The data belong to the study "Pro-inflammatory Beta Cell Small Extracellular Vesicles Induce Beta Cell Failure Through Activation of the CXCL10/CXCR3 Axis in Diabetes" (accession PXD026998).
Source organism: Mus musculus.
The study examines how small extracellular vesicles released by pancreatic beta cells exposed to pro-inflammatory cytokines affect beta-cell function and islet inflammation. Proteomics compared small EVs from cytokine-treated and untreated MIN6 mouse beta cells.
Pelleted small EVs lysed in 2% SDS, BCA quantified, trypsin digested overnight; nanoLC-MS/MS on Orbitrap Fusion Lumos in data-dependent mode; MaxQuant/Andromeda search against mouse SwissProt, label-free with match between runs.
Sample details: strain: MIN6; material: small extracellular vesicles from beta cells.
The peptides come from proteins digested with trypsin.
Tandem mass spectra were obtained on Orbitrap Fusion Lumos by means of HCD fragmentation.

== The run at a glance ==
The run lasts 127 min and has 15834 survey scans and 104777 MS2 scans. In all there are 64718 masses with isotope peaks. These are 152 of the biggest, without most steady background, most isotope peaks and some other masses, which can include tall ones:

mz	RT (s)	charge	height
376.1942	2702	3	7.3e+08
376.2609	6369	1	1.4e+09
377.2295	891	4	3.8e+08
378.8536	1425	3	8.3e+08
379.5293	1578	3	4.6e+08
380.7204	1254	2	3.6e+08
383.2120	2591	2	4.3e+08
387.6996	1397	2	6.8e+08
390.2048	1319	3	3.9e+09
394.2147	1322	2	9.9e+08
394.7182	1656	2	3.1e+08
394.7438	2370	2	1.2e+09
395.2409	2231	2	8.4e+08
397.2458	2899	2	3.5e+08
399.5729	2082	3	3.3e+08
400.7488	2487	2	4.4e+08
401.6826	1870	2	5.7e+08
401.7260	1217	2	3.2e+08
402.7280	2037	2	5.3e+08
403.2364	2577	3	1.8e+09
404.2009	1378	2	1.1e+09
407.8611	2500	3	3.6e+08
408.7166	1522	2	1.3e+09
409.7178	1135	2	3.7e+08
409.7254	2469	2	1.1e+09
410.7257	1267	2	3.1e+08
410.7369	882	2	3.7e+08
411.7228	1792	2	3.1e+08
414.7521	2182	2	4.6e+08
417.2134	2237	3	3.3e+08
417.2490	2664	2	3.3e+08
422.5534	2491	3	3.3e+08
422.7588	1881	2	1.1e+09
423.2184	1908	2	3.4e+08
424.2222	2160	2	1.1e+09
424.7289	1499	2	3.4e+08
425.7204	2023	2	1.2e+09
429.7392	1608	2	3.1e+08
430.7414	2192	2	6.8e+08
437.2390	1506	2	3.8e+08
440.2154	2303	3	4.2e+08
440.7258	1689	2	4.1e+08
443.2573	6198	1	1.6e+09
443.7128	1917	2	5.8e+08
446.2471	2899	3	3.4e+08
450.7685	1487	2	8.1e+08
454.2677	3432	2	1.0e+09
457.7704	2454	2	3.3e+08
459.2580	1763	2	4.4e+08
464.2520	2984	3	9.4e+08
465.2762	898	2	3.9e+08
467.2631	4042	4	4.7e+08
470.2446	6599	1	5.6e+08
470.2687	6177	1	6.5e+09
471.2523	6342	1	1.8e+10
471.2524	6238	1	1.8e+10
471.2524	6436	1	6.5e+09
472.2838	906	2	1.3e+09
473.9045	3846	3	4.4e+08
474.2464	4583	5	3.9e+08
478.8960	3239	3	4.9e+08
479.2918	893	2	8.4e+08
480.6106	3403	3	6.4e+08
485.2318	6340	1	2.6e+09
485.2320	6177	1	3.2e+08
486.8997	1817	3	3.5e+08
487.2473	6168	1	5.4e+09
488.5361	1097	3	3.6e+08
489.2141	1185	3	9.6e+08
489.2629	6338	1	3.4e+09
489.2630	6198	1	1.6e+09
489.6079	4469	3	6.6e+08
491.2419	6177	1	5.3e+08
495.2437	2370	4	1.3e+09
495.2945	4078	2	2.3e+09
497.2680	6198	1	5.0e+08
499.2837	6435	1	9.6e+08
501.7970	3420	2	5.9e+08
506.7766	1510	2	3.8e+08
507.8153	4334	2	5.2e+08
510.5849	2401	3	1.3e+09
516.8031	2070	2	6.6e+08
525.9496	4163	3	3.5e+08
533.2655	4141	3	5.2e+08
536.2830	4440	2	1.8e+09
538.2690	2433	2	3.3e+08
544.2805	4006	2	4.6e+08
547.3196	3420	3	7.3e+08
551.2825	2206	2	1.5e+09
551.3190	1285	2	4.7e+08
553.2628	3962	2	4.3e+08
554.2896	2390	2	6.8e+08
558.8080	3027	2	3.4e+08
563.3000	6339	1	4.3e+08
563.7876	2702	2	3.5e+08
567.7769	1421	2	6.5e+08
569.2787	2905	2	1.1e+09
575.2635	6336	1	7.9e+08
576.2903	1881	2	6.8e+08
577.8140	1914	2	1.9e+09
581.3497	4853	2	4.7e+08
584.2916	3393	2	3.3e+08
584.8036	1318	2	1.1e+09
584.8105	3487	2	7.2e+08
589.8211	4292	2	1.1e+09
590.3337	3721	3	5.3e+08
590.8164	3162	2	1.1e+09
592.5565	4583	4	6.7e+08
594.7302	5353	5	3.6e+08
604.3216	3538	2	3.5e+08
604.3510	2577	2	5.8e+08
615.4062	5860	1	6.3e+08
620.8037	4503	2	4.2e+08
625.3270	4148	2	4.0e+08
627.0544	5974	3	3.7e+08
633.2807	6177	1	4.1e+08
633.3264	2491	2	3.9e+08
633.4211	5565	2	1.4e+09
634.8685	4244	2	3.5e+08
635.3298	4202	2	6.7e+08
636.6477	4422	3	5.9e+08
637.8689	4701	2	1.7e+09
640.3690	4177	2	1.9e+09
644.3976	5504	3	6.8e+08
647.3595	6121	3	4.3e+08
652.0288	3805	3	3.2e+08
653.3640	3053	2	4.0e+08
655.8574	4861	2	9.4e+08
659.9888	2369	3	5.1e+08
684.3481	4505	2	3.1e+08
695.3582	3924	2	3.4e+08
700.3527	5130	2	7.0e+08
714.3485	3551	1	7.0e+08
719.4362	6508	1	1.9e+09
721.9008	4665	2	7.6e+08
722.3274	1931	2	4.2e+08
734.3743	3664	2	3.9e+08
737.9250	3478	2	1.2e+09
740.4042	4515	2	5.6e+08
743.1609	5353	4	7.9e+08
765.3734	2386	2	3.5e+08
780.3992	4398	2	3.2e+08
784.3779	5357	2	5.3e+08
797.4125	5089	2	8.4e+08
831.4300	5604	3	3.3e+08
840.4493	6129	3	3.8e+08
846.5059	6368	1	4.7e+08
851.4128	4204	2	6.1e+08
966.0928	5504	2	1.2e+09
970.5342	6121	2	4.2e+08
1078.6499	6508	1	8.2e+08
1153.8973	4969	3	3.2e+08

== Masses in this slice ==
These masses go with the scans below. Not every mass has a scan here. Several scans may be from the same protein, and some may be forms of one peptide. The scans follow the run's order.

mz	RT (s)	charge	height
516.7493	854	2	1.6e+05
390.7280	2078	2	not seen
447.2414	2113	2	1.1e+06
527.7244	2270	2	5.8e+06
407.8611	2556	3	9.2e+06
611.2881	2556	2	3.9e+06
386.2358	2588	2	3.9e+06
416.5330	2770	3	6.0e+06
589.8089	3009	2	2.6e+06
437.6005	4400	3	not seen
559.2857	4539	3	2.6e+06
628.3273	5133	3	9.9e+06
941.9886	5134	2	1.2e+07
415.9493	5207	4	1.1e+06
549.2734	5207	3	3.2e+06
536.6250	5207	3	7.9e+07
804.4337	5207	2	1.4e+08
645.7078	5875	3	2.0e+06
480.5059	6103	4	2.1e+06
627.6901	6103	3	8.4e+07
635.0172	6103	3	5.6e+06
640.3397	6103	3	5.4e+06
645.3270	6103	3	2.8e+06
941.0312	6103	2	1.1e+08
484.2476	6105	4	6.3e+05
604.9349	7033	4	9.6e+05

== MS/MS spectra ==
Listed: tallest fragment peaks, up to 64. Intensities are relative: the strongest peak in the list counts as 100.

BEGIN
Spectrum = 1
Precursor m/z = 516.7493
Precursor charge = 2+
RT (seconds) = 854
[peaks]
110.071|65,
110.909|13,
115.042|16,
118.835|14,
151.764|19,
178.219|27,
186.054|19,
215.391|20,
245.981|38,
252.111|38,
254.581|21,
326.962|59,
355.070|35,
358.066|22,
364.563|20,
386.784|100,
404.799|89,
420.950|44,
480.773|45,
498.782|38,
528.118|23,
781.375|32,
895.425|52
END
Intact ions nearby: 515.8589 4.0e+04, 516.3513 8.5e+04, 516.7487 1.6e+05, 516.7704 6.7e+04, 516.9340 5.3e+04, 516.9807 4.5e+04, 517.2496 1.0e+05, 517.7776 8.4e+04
Candidate sequences:
  HNFSGSQQK 0.90
Source protein: Zinc finger ZZ-type and EF-hand domain-containing protein 1 (Zzef1, Q5SSH7)
Peak assignments:
781.38 → y7
895.43 → y8
252.11 → b2
110.07 → H immonium

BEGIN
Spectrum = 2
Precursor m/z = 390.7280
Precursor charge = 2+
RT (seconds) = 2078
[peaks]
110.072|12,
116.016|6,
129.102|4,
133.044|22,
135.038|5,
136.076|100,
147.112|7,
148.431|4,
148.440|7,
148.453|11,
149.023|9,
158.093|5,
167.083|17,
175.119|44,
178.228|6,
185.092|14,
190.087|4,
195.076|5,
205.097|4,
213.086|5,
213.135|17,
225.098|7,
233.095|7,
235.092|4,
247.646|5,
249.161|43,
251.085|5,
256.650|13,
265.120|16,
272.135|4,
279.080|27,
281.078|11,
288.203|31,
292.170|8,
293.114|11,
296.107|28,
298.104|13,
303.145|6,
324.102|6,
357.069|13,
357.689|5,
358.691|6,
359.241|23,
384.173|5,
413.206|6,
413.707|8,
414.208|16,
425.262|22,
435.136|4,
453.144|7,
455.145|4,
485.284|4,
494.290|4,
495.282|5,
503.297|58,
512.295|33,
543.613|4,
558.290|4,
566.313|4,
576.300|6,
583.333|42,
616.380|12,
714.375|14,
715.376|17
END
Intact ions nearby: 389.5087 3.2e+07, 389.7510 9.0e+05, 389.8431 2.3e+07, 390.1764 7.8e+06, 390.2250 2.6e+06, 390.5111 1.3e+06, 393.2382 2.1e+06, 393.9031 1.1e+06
Candidate sequences:
  YLSGALR as its M+1 isotope 0.98
Source protein: Secretoglobin, family 2B, member 15 (Scgb2b15, S4R2G1)
Peak assignments:
175.12 → y1
288.20 → y2
359.24 → y3
503.30 → y5
616.38 → y6
158.09 → y1-NH3
485.28 → y5-H2O
249.16 → a2
136.08 → Y immonium

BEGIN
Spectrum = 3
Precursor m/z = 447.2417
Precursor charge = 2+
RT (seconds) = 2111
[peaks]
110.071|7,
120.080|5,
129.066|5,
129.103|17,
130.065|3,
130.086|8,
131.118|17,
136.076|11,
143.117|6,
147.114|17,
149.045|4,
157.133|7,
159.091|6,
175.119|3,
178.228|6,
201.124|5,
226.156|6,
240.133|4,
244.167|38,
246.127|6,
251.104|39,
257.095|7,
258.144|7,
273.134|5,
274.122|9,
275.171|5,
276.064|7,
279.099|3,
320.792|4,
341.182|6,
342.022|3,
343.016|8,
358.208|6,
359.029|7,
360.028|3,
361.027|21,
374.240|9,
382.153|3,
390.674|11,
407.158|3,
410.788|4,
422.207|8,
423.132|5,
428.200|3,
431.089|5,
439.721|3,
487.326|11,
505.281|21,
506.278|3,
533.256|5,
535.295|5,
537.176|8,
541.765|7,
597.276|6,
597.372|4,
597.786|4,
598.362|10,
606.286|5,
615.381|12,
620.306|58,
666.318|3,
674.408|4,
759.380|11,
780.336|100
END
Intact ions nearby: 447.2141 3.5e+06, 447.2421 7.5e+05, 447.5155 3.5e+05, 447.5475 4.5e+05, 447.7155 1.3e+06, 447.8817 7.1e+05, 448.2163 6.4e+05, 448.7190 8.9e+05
Candidate sequences:
  DYQLVQK 0.98
Source protein: Zinc finger ZZ-type and EF-hand domain-containing protein 1 (Zzef1, Q5SSH7)
Peak assignments:
147.11 → y1
275.17 → y2
374.24 → y3
487.33 → y4
244.17 → y4++
615.38 → y5
279.10 → b2
407.16 → b3
129.10 → y1-H2O
130.09 → y1-NH3
258.14 → y2-NH3
598.36 → y5-NH3
251.10 → a2
136.08 → Y immonium

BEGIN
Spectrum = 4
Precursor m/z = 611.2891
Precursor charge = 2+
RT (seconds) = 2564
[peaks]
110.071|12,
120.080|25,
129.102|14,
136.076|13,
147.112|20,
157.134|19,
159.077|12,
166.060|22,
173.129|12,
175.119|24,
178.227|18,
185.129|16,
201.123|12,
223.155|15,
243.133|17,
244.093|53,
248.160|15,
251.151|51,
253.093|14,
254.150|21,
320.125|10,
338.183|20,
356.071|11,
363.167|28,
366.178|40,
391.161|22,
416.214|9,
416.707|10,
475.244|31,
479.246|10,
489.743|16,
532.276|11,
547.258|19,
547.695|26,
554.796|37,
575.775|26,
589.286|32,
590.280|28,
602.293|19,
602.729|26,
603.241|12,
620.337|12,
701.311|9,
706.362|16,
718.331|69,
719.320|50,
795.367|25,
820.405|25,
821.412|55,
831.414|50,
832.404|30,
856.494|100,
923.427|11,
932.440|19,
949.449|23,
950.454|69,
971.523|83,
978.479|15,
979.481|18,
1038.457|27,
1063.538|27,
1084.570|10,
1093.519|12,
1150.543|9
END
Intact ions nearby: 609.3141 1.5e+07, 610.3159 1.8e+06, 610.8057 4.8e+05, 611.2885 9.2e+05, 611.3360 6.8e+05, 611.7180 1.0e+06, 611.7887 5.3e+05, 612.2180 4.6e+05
Candidate sequences:
  AGDFLENHYR 0.99
Peak assignments:
175.12 → y1
338.18 → y2
475.24 → y3
589.29 → y4
718.33 → y5
831.41 → y6
416.21 → y6++
978.48 → y7
489.74 → y7++
1093.52 → y8
547.26 → y8++
1150.54 → y9
575.78 → y9++
244.09 → b3
391.16 → b4
701.31 → y5-NH3
363.17 → a4
602.29 → parent-H2O++
320.13 → internal GDF
110.07 → H immonium
120.08 → F immonium
136.08 → Y immonium
979.48 → y7 M+1

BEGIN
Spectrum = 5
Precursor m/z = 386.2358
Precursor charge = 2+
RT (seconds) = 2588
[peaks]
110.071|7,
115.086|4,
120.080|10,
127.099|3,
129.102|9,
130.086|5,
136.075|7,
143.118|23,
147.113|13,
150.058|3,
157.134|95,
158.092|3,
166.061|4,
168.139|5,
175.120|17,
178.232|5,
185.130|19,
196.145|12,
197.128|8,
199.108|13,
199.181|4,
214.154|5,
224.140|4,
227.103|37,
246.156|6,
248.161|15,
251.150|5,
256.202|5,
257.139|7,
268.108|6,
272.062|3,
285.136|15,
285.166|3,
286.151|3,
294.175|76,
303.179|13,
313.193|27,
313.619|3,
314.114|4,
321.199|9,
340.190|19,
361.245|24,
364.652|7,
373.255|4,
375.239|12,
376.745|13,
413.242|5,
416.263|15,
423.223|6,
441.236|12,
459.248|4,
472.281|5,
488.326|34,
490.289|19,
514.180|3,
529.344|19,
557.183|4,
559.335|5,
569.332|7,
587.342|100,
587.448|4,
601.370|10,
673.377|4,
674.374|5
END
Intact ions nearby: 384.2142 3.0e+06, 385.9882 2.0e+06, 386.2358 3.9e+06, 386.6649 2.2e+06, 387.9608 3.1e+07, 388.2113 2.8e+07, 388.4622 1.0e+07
Candidate sequences:
  ALPELTK 0.40
  AIPELTK 0.40
The sequence fits with Ile and with Leu.
Source protein: Junction plakoglobin (Jup, Q02257) (or a close relative)
Peak assignments, taking the likeliest candidate:
147.11 → y1
248.16 → y2
361.25 → y3
490.29 → y4
587.34 → y5
294.18 → y5++
185.13 → b2
129.10 → y1-H2O
130.09 → y1-NH3
472.28 → y4-H2O
569.33 → y5-H2O
285.17 → y5-H2O++
157.13 → a2
199.11 → internal PE-CO
227.10 → internal PE
340.19 → internal LPE
441.24 → internal PELT

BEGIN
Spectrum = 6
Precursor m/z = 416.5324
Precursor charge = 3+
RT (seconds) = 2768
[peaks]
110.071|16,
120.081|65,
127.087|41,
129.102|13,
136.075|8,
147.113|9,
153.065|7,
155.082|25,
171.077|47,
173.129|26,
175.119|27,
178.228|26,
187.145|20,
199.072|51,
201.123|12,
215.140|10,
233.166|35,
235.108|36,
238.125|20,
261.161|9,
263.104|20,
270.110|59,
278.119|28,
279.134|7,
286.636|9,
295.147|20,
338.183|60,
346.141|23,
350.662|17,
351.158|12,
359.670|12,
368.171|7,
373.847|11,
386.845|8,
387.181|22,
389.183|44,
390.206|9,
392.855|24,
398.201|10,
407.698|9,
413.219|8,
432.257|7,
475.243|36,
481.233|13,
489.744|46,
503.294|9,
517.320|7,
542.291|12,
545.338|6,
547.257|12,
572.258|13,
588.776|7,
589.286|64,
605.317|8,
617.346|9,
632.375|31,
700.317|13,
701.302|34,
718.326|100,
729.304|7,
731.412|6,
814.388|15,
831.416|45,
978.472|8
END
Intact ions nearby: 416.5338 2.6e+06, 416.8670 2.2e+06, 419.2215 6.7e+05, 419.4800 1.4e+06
Against scan 4, the neutral mass is about 26.01 Da heavier. Shared peaks include scan 4's y1, y2, y3, y4, y5, y6, y7++ and y8++. Shifted by that mass: scan 4's b3 to 270.11.
Candidate sequences:
  [Delta:H(2)C(2)]-AGDFLENHYR 0.80
Peak assignments:
175.12 → y1
338.18 → y2
475.24 → y3
238.13 → y3++
589.29 → y4
295.15 → y4++
718.33 → y5
359.67 → y5++
831.42 → y6
489.74 → y7++
547.26 → y8++
155.08 → b2
270.11 → b3
572.26 → y4-NH3
286.64 → y4-NH3++
700.32 → y5-H2O
701.30 → y5-NH3
350.66 → y5-H2O++
351.16 → y5-NH3++
814.39 → y6-NH3
407.70 → y6-NH3++
481.23 → y7-NH3++
127.09 → a2
233.17 → internal FL-CO
235.11 → internal DF-CO
261.16 → internal FL
263.10 → internal DF
390.21 → internal FLE
110.07 → H immonium
120.08 → F immonium
136.08 → Y immonium

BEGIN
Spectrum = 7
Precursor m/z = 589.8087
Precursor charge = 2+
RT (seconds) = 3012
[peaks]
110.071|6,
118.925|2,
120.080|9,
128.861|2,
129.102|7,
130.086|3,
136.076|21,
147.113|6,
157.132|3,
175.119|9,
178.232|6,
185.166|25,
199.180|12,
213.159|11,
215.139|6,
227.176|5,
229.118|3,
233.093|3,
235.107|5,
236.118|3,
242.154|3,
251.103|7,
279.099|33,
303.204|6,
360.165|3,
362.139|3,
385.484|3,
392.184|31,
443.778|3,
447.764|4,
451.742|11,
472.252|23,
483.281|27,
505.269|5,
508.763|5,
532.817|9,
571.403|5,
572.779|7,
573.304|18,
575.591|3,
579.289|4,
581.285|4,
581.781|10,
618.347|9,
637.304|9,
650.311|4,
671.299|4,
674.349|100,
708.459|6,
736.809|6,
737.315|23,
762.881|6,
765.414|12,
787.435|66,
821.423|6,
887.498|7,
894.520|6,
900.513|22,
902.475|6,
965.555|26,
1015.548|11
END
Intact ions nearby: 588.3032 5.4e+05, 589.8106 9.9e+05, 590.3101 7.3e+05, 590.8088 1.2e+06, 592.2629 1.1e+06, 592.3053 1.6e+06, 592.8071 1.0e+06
Candidate sequences:
  YDIITTPAER 0.99
Source protein: Membrane protein FAM174B (Fam174b, Q8K064)
Peak assignments:
175.12 → y1
472.25 → y4
573.30 → y5
674.35 → y6
787.44 → y7
900.51 → y8
1015.55 → y9
279.10 → b2
392.18 → b3
505.27 → b4
251.10 → a2
199.18 → internal II-CO
215.14 → internal IT
227.18 → internal II
229.12 → internal DI
136.08 → Y immonium

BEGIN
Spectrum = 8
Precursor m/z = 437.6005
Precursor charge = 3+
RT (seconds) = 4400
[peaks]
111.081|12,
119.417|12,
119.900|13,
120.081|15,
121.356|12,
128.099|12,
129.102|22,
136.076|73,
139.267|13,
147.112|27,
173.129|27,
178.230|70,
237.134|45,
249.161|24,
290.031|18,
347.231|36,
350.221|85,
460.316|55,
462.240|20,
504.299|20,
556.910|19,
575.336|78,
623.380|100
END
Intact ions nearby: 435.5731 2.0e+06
Candidate sequences:
  VHIPGAIYLSIK 0.99
Source protein: Zinc finger ZZ-type and EF-hand domain-containing protein 1 (Zzef1, Q5SSH7)
Peak assignments:
147.11 → y1
347.23 → y3
460.32 → y4
623.38 → y5
237.13 → b2
350.22 → b3
504.30 → b5
575.34 → b6
129.10 → y1-H2O
136.08 → Y immonium

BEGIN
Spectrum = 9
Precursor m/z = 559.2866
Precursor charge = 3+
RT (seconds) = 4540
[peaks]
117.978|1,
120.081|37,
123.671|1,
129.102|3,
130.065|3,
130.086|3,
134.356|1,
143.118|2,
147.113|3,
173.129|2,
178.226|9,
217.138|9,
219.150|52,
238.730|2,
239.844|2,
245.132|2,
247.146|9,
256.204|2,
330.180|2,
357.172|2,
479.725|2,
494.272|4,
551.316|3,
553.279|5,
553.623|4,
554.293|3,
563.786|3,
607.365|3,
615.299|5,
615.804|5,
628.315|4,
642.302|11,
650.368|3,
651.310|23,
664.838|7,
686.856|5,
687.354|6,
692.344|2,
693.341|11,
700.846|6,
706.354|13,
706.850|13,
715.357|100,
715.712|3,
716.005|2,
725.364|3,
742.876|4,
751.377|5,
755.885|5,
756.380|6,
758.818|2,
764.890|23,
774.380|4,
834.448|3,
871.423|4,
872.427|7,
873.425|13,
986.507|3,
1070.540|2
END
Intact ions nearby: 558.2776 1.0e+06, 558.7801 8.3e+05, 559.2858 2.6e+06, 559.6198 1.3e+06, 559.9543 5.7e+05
Candidate sequences: none found

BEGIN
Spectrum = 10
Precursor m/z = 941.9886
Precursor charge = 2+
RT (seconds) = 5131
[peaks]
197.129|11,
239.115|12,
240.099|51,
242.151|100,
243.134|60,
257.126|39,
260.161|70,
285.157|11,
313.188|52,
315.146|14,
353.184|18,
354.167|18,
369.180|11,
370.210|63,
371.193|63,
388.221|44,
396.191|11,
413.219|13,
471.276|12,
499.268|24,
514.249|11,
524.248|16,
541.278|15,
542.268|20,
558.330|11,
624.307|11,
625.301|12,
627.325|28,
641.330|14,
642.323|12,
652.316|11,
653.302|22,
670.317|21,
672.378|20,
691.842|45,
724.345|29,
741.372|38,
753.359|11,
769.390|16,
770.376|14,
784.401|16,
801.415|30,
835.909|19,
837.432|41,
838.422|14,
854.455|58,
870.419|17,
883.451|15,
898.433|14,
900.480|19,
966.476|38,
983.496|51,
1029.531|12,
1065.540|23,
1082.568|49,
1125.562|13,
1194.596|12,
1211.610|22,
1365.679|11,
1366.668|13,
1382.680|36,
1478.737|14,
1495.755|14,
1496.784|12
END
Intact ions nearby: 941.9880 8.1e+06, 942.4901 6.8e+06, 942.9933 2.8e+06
Candidate sequences:
  IAQWQNLEVENGLQQL 0.99
Peak assignments:
260.16 → y2
388.22 → y3
558.33 → y5
672.38 → y6
801.42 → y7
900.48 → y8
1029.53 → y9
313.19 → b3
499.27 → b4
627.33 → b5
741.37 → b6
854.46 → b7
983.50 → b8
1082.57 → b9
1211.61 → b10
1382.68 → b12
1495.76 → b13
242.15 → y2-H2O
243.13 → y2-NH3
370.21 → y3-H2O
371.19 → y3-NH3
883.45 → y8-NH3
724.35 → b6-NH3
837.43 → b7-NH3
966.48 → b8-NH3
1065.54 → b9-NH3
1194.60 → b10-NH3
1478.74 → b13-NH3
471.28 → a4
257.13 → internal QQ
285.16 → internal NGL
315.15 → internal QW
413.22 → internal NGLQ

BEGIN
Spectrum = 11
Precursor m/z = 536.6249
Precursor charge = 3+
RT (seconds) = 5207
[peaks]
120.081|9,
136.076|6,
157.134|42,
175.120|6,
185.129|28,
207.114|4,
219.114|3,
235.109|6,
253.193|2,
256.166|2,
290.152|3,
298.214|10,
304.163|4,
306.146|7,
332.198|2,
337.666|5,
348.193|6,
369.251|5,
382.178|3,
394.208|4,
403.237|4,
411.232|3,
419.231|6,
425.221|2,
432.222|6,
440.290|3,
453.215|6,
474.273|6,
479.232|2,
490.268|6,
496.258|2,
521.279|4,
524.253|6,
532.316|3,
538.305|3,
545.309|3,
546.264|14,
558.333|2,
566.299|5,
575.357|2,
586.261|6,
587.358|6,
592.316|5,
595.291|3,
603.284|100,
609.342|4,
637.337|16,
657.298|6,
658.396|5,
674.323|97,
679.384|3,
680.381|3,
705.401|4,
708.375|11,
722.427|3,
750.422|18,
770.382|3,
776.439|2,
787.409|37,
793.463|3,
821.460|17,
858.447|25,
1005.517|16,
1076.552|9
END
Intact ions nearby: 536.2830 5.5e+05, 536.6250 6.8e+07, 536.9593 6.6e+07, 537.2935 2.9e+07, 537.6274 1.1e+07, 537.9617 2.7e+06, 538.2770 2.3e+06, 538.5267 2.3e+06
Candidate sequences:
  ALLAYAFALAGNQER 0.99
Peak assignments:
175.12 → y1
304.16 → y2
432.22 → y3
546.26 → y4
603.28 → y5
674.32 → y6
337.67 → y6++
787.41 → y7
394.21 → y7++
858.45 → y8
1005.52 → y9
1076.55 → y10
185.13 → b2
298.21 → b3
369.25 → b4
532.32 → b5
750.42 → b7
821.46 → b8
586.26 → y5-NH3
657.30 → y6-NH3
770.38 → y7-NH3
157.13 → a2
722.43 → a7
793.46 → a8
207.11 → internal AY-CO
219.11 → internal AF
235.11 → internal AY
256.17 → internal ALA
290.15 → internal AFA
306.15 → internal AYA
332.20 → internal FAL
348.19 → internal LAY
382.18 → internal YAF
403.24 → internal AFAL
419.23 → internal LAYA
453.22 → internal AYAF
120.08 → F immonium
136.08 → Y immonium

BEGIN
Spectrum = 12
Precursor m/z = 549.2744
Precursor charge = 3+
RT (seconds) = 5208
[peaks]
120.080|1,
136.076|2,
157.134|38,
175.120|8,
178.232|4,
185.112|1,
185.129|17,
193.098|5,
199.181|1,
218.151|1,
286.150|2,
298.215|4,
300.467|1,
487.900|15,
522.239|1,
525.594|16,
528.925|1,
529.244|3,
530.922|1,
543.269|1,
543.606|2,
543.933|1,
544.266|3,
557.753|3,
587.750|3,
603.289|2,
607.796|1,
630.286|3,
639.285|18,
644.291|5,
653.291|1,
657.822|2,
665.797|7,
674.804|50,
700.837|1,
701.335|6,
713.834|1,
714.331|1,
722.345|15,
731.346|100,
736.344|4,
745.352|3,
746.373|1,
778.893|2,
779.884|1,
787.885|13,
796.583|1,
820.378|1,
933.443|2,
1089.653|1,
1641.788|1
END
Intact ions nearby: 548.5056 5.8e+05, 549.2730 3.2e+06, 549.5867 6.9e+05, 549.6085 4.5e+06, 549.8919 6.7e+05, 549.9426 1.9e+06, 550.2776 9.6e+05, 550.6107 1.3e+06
Against scan 11, this peptide measures about 37.95 Da heavier. Recurring here: scan 11's b2, b3 and y1.
Candidate sequences:
  ALLAYAFALAGNQER plus a calcium ion in place of two protons (+37.947 Da), site not determined 0.90
Peak assignments:
175.12 → y1
522.24 → y9++
557.75 → y10++
639.29 → y11++
674.80 → y12++
731.35 → y13++
487.90 → y13+++
787.89 → y14++
525.59 → y14+++
185.13 → b2
298.22 → b3
665.80 → y12-H2O++
722.35 → y13-H2O++
157.13 → a2
543.27 → parent-H2O+++
120.08 → F immonium
136.08 → Y immonium
543.61 → parent-H2O+++ M+1

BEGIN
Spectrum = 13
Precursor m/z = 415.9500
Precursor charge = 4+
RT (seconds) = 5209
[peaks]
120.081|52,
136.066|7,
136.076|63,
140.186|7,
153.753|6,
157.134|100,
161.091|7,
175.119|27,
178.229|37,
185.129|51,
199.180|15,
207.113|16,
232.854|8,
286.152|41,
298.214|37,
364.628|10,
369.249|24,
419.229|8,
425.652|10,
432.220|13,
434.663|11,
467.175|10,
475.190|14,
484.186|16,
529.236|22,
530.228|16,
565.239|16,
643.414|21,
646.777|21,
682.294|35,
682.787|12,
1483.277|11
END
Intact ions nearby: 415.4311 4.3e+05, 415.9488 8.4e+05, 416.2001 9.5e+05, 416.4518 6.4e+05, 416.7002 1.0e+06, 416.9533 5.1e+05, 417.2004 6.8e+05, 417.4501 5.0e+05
Candidate sequences:
  ALLAYAFALAGNQER with an iron(III) ion in place of three protons (+52.911 Da) (unlocalised) 0.40
Peak assignments:
175.12 → y1
565.24 → y10++
646.78 → y11++
682.29 → y12++
185.13 → b2
298.21 → b3
369.25 → b4
157.13 → a2
419.23 → internal LAYA
120.08 → F immonium
136.08 → Y immonium

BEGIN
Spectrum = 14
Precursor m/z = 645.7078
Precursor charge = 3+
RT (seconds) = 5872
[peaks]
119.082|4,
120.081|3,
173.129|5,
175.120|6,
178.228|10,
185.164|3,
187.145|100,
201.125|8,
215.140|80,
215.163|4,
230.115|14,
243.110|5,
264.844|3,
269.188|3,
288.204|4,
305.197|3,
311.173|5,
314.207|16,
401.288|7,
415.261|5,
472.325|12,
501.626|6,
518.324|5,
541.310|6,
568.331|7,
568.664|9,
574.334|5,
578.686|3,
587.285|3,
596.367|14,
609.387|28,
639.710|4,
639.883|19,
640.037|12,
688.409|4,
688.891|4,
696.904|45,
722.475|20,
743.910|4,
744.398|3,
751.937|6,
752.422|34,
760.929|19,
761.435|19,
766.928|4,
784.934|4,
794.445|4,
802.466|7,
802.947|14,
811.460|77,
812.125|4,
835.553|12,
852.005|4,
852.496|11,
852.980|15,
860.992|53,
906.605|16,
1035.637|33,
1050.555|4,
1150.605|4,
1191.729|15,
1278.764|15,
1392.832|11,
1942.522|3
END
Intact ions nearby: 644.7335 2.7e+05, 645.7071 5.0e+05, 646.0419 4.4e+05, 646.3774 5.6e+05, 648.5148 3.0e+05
Candidate sequences:
  TLVTQNSGVEALIHAILR 0.99
Source protein: Junction plakoglobin (Jup, Q02257)
Peak assignments:
175.12 → y1
288.20 → y2
401.29 → y3
472.33 → y4
609.39 → y5
305.20 → y5++
722.48 → y6
835.55 → y7
906.61 → y8
1035.64 → y9
518.32 → y9++
1191.73 → y11
596.37 → y11++
1278.76 → y12
639.88 → y12++
696.90 → y13++
760.93 → y14++
811.46 → y15++
541.31 → y15+++
860.99 → y16++
574.33 → y16+++
215.14 → b2
314.21 → b3
415.26 → b4
744.40 → b7
751.94 → y14-H2O++
752.42 → y14-NH3++
802.47 → y15-H2O++
802.95 → y15-NH3++
187.15 → a2
639.71 → parent-H2O+++
640.04 → parent-NH3+++
173.13 → internal VT-CO
201.13 → internal VT
230.12 → internal TQ
243.11 → internal QN
761.44 → y14++ M+1

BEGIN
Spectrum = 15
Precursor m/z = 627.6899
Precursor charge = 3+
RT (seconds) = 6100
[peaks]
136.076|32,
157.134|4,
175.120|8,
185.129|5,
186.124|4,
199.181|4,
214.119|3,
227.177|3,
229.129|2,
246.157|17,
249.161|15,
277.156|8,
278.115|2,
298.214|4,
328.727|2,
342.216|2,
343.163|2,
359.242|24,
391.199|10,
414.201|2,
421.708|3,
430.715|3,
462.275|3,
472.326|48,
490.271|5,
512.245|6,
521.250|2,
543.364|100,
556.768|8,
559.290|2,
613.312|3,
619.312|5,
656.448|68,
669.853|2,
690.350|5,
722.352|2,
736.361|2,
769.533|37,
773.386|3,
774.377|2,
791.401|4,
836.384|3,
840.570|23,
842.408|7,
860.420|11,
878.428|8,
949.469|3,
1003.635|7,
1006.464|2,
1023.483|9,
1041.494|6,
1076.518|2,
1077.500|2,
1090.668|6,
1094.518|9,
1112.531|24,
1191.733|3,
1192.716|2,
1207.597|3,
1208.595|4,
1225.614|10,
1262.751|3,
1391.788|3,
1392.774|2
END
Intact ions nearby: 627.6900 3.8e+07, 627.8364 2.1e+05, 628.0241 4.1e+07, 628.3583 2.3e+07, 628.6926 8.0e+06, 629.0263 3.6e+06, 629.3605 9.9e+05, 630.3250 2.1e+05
Candidate sequences:
  LYNVEATSYALLALLAR 0.99
Peak assignments:
175.12 → y1
246.16 → y2
359.24 → y3
472.33 → y4
543.36 → y5
656.45 → y6
328.73 → y6++
769.53 → y7
840.57 → y8
1003.64 → y9
1090.67 → y10
1262.75 → y12
1391.79 → y13
277.16 → b2
391.20 → b3
490.27 → b4
619.31 → b5
690.35 → b6
791.40 → b7
878.43 → b8
1041.49 → b9
1112.53 → b10
1225.61 → b11
229.13 → y2-NH3
342.22 → y3-NH3
773.39 → b7-H2O
774.38 → b7-NH3
860.42 → b8-H2O
1023.48 → b9-H2O
1094.52 → b10-H2O
1207.60 → b11-H2O
1208.60 → b11-NH3
249.16 → a2
462.28 → a4
157.13 → internal AL-CO
185.13 → internal AL
186.12 → internal NV-CO
199.18 → internal LL-CO
214.12 → internal NV
227.18 → internal LL
278.12 → internal YN
298.21 → internal ALL
343.16 → internal NVE
414.20 → internal NVEA
136.08 → Y immonium

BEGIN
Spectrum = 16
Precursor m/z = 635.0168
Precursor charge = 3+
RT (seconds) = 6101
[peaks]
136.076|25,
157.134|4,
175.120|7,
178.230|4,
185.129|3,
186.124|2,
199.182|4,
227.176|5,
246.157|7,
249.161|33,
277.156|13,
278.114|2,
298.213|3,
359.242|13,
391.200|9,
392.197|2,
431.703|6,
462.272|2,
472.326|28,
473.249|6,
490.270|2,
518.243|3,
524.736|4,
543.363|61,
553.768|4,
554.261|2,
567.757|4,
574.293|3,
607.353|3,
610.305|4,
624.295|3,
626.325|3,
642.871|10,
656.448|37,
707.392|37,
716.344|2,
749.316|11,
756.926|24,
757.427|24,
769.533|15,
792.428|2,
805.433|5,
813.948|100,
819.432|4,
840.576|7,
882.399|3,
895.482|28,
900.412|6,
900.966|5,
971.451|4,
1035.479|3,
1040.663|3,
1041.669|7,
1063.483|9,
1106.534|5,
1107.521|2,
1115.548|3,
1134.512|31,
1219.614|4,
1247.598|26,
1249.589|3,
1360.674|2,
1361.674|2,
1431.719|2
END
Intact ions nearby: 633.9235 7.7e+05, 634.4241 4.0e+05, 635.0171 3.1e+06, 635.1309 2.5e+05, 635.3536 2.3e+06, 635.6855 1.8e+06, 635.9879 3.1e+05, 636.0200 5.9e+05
Candidate sequences: no peptide assigned

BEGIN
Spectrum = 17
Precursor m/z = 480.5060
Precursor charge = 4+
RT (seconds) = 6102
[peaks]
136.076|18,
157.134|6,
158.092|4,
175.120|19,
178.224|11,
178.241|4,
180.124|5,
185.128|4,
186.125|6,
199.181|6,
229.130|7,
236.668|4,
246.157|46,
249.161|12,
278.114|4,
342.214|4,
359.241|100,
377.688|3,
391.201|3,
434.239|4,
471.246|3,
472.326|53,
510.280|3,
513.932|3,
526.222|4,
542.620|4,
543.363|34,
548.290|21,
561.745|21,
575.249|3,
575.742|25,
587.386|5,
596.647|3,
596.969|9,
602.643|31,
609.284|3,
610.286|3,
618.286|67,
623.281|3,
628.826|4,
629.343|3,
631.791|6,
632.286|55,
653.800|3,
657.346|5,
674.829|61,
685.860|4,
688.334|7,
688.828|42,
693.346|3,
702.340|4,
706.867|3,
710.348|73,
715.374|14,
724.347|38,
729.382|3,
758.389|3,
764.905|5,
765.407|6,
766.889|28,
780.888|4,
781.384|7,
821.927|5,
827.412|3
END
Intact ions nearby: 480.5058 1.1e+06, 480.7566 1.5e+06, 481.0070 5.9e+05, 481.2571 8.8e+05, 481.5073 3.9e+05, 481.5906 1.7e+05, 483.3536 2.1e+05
Relative to scan 15, this peptide measures about 37.95 Da heavier. Shared peaks include that scan's b3, y1, y2, y3, y4 and y5.
Candidate sequences:
  LYNVEATSYALLALLAR and a calcium ion in place of two protons (+37.947 Da), position not fixed by the fragments 0.90
Peak assignments:
175.12 → y1
246.16 → y2
359.24 → y3
180.12 → y3++
472.33 → y4
236.67 → y4++
543.36 → y5
715.37 → y13++
764.91 → y14++
821.93 → y15++
391.20 → b3
158.09 → y1-NH3
229.13 → y2-NH3
342.21 → y3-NH3
706.87 → y13-NH3++
249.16 → a2
136.08 → Y immonium
765.41 → y14++ M+1

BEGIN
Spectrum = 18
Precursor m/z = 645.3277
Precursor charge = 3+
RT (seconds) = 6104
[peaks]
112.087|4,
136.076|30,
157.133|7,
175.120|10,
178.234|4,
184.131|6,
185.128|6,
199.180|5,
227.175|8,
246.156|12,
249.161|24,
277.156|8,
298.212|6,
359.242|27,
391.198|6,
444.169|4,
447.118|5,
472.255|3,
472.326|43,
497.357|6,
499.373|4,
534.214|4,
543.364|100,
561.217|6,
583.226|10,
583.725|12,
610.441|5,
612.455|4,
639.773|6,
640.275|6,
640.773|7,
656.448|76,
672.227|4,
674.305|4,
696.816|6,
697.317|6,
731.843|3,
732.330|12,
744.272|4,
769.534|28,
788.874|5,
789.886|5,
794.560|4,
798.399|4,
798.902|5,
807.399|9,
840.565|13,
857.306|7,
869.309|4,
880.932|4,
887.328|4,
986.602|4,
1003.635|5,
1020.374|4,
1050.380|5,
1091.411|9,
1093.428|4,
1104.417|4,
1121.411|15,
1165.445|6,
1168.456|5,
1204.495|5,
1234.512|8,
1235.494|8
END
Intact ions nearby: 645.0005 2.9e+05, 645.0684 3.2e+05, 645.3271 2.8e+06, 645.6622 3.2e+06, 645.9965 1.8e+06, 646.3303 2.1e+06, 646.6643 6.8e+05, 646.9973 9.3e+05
Relative to scan 15, this peptide measures about 52.91 Da heavier. The peaks in common include scan 15's y2, y3, y4, y5, y6, y7, y8 and y9. Shifted by that mass: scan 15's b5 to 672.23, b10 to 1165.45.
Candidate sequences:
  LYNVEATSYALLALLAR + an iron(III) ion in place of three protons (+52.911 Da) (site open) 0.90
Peak assignments:
175.12 → y1
246.16 → y2
359.24 → y3
472.33 → y4
543.36 → y5
656.45 → y6
769.53 → y7
840.57 → y8
1003.64 → y9
277.16 → b2
391.20 → b3
672.23 → b5
1165.45 → b10
986.60 → y9-NH3
472.26 → b4-H2O
249.16 → a2
157.13 → internal AL-CO
185.13 → internal AL
199.18 → internal LL-CO
227.18 → internal LL
298.21 → internal ALL
112.09 → R-NH3 immonium
136.08 → Y immonium

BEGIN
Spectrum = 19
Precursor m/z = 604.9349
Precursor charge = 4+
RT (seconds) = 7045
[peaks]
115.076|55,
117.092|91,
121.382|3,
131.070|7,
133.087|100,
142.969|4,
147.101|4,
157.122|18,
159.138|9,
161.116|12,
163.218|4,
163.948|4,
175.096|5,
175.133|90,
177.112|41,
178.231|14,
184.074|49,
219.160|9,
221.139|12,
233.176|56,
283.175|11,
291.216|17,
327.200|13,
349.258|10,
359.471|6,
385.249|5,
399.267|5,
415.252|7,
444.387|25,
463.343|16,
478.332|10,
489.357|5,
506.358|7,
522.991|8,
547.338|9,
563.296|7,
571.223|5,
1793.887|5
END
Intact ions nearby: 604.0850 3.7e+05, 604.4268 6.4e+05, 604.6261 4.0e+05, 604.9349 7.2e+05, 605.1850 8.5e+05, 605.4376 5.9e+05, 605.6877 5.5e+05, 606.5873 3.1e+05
Candidate sequences: no confident match

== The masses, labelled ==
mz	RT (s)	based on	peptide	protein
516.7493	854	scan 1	HNFSGSQQK	Zzef1
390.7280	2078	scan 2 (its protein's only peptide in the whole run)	YLSGALR as its M+1 isotope	Scgb2b15 (rests on one peptide)
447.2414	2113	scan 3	DYQLVQK	Zzef1
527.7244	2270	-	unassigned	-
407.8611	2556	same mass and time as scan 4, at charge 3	AGDFLENHYR	-
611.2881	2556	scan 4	AGDFLENHYR	-
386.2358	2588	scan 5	ALPELTK (I or L uncertain)	Jup (or a close relative)
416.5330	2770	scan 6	[Delta:H(2)C(2)]-AGDFLENHYR (uncertain)	-
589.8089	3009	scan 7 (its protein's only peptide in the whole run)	YDIITTPAER	Fam174b (rests on one peptide)
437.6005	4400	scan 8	VHIPGAIYLSIK	Zzef1
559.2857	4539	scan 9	unassigned	-
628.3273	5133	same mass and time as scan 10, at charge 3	IAQWQNLEVENGLQQL	-
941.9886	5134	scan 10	IAQWQNLEVENGLQQL	-
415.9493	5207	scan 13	ALLAYAFALAGNQER with an iron(III) ion in place of three protons (+52.911 Da); the site is not settled (only a guess)	-
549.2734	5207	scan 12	ALLAYAFALAGNQER, carrying a calcium ion in place of two protons (+37.947 Da) at an undetermined site	-
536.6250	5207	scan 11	ALLAYAFALAGNQER	-
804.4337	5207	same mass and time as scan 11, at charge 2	ALLAYAFALAGNQER	-
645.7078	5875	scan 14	TLVTQNSGVEALIHAILR	Jup
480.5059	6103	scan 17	LYNVEATSYALLALLAR, carrying a calcium ion in place of two protons (+37.947 Da) at an undetermined site	-
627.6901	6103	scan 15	LYNVEATSYALLALLAR	-
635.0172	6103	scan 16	unassigned	-
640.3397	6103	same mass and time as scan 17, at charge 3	LYNVEATSYALLALLAR + a calcium ion in place of two protons (+37.947 Da) (site open)	-
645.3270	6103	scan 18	LYNVEATSYALLALLAR with an iron(III) ion in place of three protons (+52.911 Da) (unlocalised)	-
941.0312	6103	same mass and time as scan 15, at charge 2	LYNVEATSYALLALLAR	-
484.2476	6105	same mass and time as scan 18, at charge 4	LYNVEATSYALLALLAR with an iron(III) ion in place of three protons (+52.911 Da) (unlocalised)	-
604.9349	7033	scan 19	unassigned	-

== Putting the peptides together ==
- Scans 1, 3 and 8: 3 peptides of Zinc finger ZZ-type and EF-hand domain-containing protein 1 (Zzef1, Q5SSH7). These scans cover residues 2263-2269, 2681-2692 and 2719-2727 of its 2924 residues.
- Scans 5 and 14: 2 peptides of Junction plakoglobin (Jup, Q02257). These scans cover residues 143-149 and 427-444 of its 745 residues. 1 of the peptides could also come from a close relative.